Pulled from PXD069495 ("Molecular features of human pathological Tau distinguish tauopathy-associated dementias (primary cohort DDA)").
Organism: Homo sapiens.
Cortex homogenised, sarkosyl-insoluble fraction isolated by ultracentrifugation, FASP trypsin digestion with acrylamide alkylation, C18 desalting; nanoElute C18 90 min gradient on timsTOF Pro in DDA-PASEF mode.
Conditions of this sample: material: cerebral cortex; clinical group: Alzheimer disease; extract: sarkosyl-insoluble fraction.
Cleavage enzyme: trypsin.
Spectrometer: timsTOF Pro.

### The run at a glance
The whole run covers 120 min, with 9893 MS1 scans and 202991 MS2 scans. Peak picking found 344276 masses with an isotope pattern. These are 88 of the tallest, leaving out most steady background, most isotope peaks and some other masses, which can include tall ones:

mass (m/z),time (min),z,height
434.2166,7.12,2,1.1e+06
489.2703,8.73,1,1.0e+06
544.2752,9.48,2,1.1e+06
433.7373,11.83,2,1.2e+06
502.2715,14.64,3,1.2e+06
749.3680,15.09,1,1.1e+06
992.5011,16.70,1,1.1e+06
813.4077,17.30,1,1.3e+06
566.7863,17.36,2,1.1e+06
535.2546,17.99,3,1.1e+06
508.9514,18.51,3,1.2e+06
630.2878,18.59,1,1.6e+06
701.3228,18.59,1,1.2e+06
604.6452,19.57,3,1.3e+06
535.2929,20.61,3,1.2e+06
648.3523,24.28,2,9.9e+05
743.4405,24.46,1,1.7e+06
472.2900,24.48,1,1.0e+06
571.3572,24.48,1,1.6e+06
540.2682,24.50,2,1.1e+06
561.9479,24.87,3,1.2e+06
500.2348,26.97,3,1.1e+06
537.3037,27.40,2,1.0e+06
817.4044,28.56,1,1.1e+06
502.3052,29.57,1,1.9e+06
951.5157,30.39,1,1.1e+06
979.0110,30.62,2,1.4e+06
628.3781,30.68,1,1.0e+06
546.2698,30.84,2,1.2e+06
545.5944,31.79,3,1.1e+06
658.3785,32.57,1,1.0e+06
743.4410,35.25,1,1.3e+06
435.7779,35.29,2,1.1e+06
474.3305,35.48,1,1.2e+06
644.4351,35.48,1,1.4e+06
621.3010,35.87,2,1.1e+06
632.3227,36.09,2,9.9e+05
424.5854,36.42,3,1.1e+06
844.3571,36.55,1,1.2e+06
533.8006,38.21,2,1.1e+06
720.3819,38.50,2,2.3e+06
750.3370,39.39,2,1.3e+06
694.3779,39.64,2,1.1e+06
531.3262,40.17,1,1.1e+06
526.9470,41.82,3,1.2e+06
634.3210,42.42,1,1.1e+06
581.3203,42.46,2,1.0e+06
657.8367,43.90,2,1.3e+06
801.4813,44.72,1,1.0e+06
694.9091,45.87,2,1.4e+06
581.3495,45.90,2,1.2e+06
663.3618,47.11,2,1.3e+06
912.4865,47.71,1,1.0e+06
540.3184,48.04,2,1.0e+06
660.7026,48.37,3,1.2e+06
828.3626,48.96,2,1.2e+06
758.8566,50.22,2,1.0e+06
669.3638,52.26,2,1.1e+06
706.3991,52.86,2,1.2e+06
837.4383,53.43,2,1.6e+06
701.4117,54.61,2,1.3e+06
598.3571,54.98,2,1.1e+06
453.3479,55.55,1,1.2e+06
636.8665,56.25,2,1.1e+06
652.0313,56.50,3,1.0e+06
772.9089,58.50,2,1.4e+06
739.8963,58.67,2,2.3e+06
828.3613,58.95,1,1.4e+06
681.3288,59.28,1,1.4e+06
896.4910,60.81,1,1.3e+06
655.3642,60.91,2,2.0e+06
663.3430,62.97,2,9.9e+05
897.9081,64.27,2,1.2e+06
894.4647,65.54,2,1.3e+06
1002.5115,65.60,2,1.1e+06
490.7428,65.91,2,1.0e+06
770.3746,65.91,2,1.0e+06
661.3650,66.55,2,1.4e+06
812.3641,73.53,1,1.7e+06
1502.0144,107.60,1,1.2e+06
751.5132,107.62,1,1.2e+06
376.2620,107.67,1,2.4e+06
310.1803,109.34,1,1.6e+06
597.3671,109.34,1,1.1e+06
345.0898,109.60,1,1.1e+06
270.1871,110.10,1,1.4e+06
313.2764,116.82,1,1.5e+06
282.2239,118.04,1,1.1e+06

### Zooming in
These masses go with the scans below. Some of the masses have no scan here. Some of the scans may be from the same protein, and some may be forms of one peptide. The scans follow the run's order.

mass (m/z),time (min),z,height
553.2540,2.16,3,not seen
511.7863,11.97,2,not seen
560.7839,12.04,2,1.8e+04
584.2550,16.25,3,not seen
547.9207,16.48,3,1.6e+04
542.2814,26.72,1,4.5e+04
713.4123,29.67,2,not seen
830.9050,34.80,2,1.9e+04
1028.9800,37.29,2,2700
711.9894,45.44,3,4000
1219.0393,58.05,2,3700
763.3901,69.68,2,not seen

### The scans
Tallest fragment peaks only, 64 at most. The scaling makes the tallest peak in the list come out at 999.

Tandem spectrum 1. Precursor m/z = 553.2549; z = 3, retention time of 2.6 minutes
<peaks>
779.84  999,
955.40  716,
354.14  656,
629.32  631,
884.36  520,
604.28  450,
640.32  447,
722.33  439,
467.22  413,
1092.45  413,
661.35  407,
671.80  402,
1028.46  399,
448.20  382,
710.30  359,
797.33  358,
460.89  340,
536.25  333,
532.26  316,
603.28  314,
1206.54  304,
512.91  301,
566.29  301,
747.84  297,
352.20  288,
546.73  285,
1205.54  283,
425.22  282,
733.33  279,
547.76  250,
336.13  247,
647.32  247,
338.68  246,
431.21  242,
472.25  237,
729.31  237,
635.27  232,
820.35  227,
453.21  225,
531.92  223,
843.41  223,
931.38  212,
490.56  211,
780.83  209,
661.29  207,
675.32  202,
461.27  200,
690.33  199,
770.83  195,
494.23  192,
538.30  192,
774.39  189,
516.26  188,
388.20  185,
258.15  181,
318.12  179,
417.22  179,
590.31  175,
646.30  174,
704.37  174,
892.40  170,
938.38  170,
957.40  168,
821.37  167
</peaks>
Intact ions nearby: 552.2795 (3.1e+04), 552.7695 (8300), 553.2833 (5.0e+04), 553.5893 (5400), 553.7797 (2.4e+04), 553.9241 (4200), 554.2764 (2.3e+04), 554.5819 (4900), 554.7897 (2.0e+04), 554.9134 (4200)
Annotation: [(779.84, "y13²⁺"), (955.40, "y8"), (354.14, "int. DTH"), (884.36, "y7"), (722.33, "y12²⁺"), (467.22, "int. DTHI"), (1092.45, "y9"), (671.80, "y11²⁺"), (1028.46, "y9-CH4SO"), (448.20, "y11³⁺"), (710.30, "y5"), (797.33, "y6"), (536.25, "y4"), (532.26, "prec-CH4SO³⁺ M+1"), (603.28, "y10²⁺"), (1206.54, "y10 M+1"), (566.29, "b5"), (747.84, "y13-CH4SO²⁺"), (352.20, "int. THI"), (546.73, "y9²⁺"), (1205.54, "y10"), (733.33, "y6-CH4SO"), (336.13, "int. DTH-H2O"), (431.21, "b8²⁺"), (472.25, "y4-CH4SO"), (635.27, "b11²⁺"), (453.21, "b4"), (531.92, "prec-CH4SO³⁺"), (843.41, "b8-H2O"), (690.33, "y12-CH4SO²⁺"), (770.83, "y13-H2O²⁺"), (538.30, "a5"), (774.39, "b7"), (258.15, "y2-NH3"), (646.30, "y5-CH4SO"), (938.38, "y8-NH3")]
Candidates:
1. VDTHIHASSC[Propionamide]M[Oxidation]NQK (prob. 99%)

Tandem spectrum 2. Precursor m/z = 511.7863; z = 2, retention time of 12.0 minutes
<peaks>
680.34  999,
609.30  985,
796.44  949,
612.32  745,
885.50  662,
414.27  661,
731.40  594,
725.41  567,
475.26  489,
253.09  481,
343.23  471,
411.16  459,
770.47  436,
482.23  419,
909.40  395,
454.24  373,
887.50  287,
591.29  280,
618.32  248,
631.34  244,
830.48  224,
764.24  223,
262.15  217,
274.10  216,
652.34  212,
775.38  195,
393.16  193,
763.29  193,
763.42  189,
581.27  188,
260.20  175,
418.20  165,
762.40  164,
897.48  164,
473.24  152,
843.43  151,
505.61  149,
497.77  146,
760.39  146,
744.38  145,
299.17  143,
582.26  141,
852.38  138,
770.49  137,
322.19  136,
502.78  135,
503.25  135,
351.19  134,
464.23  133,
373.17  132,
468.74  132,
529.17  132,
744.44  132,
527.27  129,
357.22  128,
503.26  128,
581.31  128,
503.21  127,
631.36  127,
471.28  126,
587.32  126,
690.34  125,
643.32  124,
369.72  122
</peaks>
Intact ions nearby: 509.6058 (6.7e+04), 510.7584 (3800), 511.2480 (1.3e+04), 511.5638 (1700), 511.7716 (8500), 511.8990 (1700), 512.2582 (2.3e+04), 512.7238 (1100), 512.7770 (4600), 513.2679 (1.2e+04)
Annotation: [(680.34, "b7"), (609.30, "b6"), (885.50, "y9"), (414.27, "y4"), (253.09, "b2"), (343.23, "y3"), (411.16, "b4"), (770.47, "y8"), (591.29, "b6-H2O"), (652.34, "a7"), (393.16, "b4-H2O"), (502.78, "prec-H2O²⁺"), (373.17, "int. DSAV"), (357.22, "int. SAVV")]
Candidates:
1. HDSAVVAPVK (prob. 99%)

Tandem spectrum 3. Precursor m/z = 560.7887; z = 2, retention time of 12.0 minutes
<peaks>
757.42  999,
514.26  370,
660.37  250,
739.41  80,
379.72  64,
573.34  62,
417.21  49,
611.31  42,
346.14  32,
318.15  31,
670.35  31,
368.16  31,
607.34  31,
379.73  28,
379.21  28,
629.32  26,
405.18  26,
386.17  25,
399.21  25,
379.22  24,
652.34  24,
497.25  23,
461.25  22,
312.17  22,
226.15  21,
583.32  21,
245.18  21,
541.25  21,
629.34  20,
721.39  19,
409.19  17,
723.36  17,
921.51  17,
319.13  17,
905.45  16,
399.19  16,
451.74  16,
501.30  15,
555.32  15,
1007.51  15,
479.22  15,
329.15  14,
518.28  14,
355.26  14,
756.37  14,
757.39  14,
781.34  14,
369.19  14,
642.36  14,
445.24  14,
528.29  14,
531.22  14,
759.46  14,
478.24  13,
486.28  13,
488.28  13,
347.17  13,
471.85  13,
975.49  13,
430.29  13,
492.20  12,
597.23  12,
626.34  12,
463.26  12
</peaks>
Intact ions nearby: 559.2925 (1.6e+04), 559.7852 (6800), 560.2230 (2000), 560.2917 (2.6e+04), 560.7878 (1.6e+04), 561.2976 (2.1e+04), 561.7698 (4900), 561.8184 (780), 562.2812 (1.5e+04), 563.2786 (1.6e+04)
Annotation: [(757.42, "y8"), (514.26, "int. PSGSGK"), (660.37, "y7"), (739.41, "y8-H2O"), (573.34, "y6"), (346.14, "b3-H2O"), (379.21, "y8²⁺"), (405.18, "int. YPSG"), (386.17, "int. PSGSG"), (226.15, "y2-H2O"), (451.74, "y9-H2O²⁺"), (1007.51, "y10"), (479.22, "b10-NH3²⁺"), (329.15, "int. PSGS")]
Candidates:
1. [Acetyl]-ASYPSGSGKPK (prob. 90%)

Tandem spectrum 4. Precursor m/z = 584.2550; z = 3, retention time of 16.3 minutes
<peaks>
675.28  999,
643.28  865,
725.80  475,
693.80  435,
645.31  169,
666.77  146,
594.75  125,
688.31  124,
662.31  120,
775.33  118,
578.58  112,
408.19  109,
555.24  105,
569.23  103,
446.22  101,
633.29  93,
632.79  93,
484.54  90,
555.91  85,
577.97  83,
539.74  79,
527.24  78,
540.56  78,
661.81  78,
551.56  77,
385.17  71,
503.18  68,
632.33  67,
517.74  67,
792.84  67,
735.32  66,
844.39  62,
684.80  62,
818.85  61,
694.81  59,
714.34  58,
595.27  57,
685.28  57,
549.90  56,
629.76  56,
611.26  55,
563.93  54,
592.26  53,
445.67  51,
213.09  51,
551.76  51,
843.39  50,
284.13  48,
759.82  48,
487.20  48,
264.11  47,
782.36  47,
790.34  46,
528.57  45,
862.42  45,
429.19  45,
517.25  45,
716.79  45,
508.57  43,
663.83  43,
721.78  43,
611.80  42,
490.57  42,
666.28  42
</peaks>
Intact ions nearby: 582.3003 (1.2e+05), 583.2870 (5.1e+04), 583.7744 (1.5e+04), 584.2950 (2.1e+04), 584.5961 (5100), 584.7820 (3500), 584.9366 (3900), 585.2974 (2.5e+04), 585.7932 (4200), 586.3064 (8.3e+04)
Annotation: [(645.31, "y6"), (688.31, "y12-NH3²⁺"), (775.33, "y13-NH3²⁺"), (578.58, "prec-NH3³⁺"), (555.24, "y14³⁺"), (446.22, "y3"), (633.29, "y11²⁺ M+1"), (632.79, "y11²⁺"), (527.24, "y9²⁺"), (487.20, "b4"), (782.36, "y7"), (429.19, "y3-NH3"), (517.25, "y4")]
Candidates:
1. SPC[Propionamide]QPNPC[Propionamide]HGAAPC[Propionamide]R (prob. 90%)

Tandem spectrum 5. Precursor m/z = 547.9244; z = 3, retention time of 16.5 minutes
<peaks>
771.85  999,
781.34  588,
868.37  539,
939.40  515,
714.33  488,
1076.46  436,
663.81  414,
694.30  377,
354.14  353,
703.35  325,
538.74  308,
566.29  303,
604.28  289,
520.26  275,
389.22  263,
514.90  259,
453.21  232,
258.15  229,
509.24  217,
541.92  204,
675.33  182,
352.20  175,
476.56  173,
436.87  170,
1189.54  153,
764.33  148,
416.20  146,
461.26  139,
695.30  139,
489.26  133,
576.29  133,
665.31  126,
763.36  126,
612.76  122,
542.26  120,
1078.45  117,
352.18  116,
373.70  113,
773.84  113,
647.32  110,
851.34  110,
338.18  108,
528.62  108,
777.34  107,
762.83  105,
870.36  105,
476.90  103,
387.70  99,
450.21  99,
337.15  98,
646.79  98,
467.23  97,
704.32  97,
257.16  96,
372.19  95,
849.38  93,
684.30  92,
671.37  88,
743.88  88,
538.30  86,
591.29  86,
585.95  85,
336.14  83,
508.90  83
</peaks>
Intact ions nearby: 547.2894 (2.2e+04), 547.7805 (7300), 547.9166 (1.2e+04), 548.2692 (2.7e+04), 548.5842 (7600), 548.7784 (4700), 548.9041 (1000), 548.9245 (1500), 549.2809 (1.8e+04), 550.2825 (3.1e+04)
Compared with scan 1, this peptide measures about 15.99 Da lighter. The peaks in common include scan 1's b4 and b5. Moved by the same mass: that scan's y4 to 520.26, y5 to 694.30, y6 to 781.34, y7 to 868.37, y8 to 939.40.
Annotation: [(771.85, "y13²⁺"), (781.34, "y6"), (868.37, "y7"), (939.40, "y8"), (714.33, "y12²⁺"), (1076.46, "y9"), (663.81, "y11²⁺"), (694.30, "y5"), (354.14, "int. DTH"), (703.35, "b6"), (538.74, "y9²⁺"), (566.29, "b5"), (520.26, "y4"), (389.22, "y3"), (514.90, "y13³⁺"), (453.21, "b4"), (258.15, "y2-NH3"), (541.92, "prec-H2O³⁺"), (352.20, "int. THI"), (476.56, "y12³⁺"), (1189.54, "y10"), (489.26, "int. THIH"), (352.18, "b6²⁺"), (851.34, "y7-NH3"), (762.83, "y13-H2O²⁺"), (387.70, "b7²⁺"), (467.23, "int. DTHI"), (372.19, "y3-NH3"), (684.30, "b12²⁺"), (538.30, "a5")]
Candidates:
1. VDTHIHASSC[Propionamide]MNQK (prob. 99%)

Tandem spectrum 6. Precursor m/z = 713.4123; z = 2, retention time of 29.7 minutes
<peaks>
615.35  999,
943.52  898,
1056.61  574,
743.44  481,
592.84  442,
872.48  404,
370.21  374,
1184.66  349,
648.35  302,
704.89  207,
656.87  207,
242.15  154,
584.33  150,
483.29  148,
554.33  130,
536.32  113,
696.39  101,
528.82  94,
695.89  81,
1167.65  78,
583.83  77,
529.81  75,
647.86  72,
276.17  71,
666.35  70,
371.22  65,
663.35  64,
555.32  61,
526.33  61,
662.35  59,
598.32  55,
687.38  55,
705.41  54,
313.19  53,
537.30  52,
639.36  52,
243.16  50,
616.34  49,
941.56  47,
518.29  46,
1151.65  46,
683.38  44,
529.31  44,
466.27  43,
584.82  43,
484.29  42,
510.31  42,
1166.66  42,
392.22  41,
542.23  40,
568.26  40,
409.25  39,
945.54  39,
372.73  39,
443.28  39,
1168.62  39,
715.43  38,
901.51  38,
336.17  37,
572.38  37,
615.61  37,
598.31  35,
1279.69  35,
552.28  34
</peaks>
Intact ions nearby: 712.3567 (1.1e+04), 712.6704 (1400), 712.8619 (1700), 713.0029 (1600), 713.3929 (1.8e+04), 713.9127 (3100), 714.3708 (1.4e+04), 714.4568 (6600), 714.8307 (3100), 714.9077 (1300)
Annotation: [(615.35, "y5"), (943.52, "y8"), (1056.61, "y9"), (743.44, "y6"), (592.84, "y10²⁺"), (872.48, "y7"), (370.21, "b3"), (1184.66, "y10"), (648.35, "y11-NH3²⁺"), (704.89, "prec-NH3²⁺"), (656.87, "y11²⁺"), (242.15, "b2"), (584.33, "y10-NH3²⁺"), (483.29, "b4"), (554.33, "b5"), (536.32, "b5-H2O"), (1167.65, "y10-NH3"), (583.83, "y10-H2O²⁺"), (647.86, "y11-H2O²⁺"), (276.17, "y2"), (666.35, "b6-NH3"), (526.33, "a5"), (598.32, "y5-NH3"), (313.19, "int. QLA"), (537.30, "b5-NH3"), (518.29, "y4"), (683.38, "b6"), (466.27, "b4-NH3"), (1166.66, "y10-H2O")]
Candidates:
1. LQQLAEKPLETR (prob. 99%)

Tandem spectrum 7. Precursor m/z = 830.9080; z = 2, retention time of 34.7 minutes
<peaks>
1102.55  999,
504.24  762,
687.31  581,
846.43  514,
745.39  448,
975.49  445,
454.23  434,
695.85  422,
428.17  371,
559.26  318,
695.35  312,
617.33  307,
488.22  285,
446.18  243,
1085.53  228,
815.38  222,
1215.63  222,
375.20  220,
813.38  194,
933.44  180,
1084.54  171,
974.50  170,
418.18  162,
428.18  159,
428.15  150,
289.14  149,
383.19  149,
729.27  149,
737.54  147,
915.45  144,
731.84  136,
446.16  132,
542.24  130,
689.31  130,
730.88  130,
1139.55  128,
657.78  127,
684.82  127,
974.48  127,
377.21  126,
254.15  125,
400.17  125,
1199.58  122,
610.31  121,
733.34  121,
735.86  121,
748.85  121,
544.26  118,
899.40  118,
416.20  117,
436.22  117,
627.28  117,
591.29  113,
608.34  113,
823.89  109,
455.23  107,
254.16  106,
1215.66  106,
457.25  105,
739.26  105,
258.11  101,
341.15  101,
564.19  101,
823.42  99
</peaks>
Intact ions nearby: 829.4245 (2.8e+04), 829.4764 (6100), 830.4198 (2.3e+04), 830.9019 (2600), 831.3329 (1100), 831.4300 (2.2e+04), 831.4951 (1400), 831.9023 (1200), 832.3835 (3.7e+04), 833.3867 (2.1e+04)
Annotation: [(1102.55, "y9"), (504.24, "y4"), (687.31, "b6"), (846.43, "y7"), (745.39, "y6"), (695.85, "y11²⁺ M+1"), (428.17, "b4-H2O"), (559.26, "b5"), (695.35, "y11²⁺"), (617.33, "y5"), (446.18, "b4"), (1085.53, "y9-NH3"), (815.38, "b7"), (1215.63, "y10"), (375.20, "y3"), (1084.54, "y9-H2O"), (418.18, "a4"), (730.88, "y12²⁺"), (1139.55, "b10-H2O"), (974.48, "y8"), (544.26, "int. C[Propionamide]LQQ"), (899.40, "b8-NH3"), (416.20, "int. C[Propionamide]LQ")]
Candidates:
1. EAAC[Propionamide]LQQTQIEEAR (prob. 99%)

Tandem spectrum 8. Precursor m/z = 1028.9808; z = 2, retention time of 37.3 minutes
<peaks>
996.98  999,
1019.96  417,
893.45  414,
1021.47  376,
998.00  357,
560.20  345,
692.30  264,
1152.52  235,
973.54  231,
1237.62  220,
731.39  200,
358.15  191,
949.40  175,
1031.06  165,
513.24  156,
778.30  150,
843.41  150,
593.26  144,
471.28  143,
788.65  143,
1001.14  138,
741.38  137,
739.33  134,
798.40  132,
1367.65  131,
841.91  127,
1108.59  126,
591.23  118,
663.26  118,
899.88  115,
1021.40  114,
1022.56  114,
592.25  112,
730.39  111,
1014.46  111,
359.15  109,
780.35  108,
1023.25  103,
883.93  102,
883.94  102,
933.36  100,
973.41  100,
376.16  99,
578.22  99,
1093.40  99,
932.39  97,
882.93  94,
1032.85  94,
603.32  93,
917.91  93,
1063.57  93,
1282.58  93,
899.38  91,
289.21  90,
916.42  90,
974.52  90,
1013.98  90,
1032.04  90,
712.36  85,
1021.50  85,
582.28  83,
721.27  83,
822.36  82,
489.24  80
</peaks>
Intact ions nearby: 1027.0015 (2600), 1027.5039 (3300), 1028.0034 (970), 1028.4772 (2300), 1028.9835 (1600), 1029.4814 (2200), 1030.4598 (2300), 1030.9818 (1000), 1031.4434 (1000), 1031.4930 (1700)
Annotation: [(996.98, "prec-CH4SO²⁺"), (1019.96, "prec-H2O²⁺"), (893.45, "y7"), (560.20, "b5-H2O"), (1237.62, "y10"), (731.39, "y12-H2O²⁺"), (358.15, "b3-H2O"), (949.40, "b8"), (1108.59, "y9"), (730.39, "y6"), (376.16, "b3"), (578.22, "b5")]
Candidates:
1. EVM[Oxidation]SDLEESKYQNAELR (prob. 90%)

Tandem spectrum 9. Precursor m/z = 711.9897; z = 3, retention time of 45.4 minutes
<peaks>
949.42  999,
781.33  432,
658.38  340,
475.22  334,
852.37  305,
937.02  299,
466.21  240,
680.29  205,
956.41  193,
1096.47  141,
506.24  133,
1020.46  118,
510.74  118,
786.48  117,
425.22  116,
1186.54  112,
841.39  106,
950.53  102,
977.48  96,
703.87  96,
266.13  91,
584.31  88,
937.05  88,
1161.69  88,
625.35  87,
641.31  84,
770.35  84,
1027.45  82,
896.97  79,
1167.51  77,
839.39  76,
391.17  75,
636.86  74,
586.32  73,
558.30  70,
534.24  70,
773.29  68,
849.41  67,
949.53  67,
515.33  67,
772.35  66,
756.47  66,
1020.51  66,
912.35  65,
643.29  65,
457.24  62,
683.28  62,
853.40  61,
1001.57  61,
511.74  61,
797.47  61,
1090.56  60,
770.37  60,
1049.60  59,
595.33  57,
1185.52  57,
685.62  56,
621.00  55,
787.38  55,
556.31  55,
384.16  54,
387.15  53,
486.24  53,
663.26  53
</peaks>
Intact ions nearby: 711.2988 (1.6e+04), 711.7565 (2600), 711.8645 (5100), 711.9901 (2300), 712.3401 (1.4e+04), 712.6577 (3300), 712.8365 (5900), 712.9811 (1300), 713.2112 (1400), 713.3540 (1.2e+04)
Annotation: [(949.42, "y8"), (781.33, "y6"), (475.22, "y8²⁺"), (852.37, "y7"), (466.21, "y8-H2O²⁺"), (680.29, "y5"), (956.41, "b10"), (1096.47, "b12-H2O"), (506.24, "y4"), (1020.46, "y9"), (510.74, "y9²⁺"), (841.39, "b9"), (641.31, "b7"), (770.35, "b8"), (1027.45, "b11"), (1167.51, "b13-H2O"), (391.17, "y6²⁺"), (1185.52, "b13"), (663.26, "y5-NH3")]
Candidates:
1. ALGPAGC[Propionamide]EADASAPATC[Propionamide]AEMR (prob. 99%)

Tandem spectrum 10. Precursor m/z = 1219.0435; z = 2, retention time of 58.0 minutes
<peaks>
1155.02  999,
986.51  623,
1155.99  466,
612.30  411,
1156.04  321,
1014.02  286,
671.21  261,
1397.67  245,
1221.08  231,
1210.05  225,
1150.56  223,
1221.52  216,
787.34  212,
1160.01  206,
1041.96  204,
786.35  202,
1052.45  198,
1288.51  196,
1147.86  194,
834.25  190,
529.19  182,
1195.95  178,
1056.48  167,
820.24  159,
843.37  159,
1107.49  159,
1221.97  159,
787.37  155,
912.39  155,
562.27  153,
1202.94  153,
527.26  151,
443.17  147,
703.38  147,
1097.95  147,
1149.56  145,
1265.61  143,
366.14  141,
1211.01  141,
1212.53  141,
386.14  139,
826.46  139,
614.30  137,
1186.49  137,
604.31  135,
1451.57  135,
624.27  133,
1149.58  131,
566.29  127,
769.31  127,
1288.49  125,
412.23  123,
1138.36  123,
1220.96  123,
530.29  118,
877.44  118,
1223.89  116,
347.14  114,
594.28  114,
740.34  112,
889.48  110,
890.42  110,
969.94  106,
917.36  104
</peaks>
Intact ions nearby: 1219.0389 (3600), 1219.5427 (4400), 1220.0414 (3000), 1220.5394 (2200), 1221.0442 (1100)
Annotation: [(1155.02, "y21²⁺"), (986.51, "y8"), (612.30, "b7"), (1210.05, "prec-H2O²⁺"), (1041.96, "y19²⁺"), (786.35, "b8"), (1288.51, "b14"), (843.37, "b9"), (912.39, "b10-H2O"), (1451.57, "b15"), (1149.58, "y9")]
Candidates:
1. GAPEGTVC[Propionamide]GSDGADYPGEC[Propionamide]QLLR (prob. 90%)

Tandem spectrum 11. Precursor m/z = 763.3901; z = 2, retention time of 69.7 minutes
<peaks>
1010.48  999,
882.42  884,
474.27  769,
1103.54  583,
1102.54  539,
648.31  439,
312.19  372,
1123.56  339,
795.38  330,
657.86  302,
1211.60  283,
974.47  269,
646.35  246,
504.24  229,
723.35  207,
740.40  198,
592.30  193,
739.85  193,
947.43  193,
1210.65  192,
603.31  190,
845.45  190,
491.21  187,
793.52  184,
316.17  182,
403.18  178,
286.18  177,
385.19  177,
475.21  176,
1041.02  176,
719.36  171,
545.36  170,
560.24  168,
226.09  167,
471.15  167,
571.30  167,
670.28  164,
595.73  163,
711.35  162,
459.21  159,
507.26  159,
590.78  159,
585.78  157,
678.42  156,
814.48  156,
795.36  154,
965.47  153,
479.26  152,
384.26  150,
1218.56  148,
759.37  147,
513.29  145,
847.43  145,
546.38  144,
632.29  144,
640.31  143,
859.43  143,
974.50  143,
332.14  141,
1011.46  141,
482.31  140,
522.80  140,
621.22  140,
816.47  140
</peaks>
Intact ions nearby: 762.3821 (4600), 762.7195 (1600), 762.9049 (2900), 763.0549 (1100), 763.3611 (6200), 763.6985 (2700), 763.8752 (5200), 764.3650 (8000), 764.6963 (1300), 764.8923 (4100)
Annotation: [(1010.48, "y8"), (882.42, "y7"), (474.27, "y4"), (648.31, "y5"), (1123.56, "y9"), (795.38, "y6"), (316.17, "b3"), (385.19, "b4-H2O")]
Candidates:
1. MALSLQSFC[Propionamide]PTTR (prob. 99%)

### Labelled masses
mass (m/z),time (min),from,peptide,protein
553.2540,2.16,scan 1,VDTHIHASSC[Propionamide]M[Oxidation]NQK,AMPD2
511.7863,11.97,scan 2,HDSAVVAPVK,MAP6
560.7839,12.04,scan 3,[Acetyl]-ASYPSGSGKPK,AMPD2
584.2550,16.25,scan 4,SPC[Propionamide]QPNPC[Propionamide]HGAAPC[Propionamide]R,AGRN
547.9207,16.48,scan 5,VDTHIHASSC[Propionamide]MNQK,AMPD2
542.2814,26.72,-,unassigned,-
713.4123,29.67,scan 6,LQQLAEKPLETR,AMPD2
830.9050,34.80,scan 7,EAAC[Propionamide]LQQTQIEEAR,AGRN
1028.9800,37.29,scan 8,EVM[Oxidation]SDLEESKYQNAELR,AMPD2
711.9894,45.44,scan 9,ALGPAGC[Propionamide]EADASAPATC[Propionamide]AEMR,AGRN
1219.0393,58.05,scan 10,GAPEGTVC[Propionamide]GSDGADYPGEC[Propionamide]QLLR,AGRN
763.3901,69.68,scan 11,MALSLQSFC[Propionamide]PTTR,AMPD2

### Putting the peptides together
- Scans 1, 3, 5, 6, 8 and 11: 5 peptides of AMP deaminase 2 (AMPD2, Q01433). These scans cover residues 2-12, 201-213, 216-227, 361-374 and 470-486 of its 825 residues.
- Scans 4, 7, 9 and 10: 4 peptides of Agrin (AGRN, O00468). These scans cover residues 278-300, 647-660, 885-905 and 1590-1604 of its 2068 residues.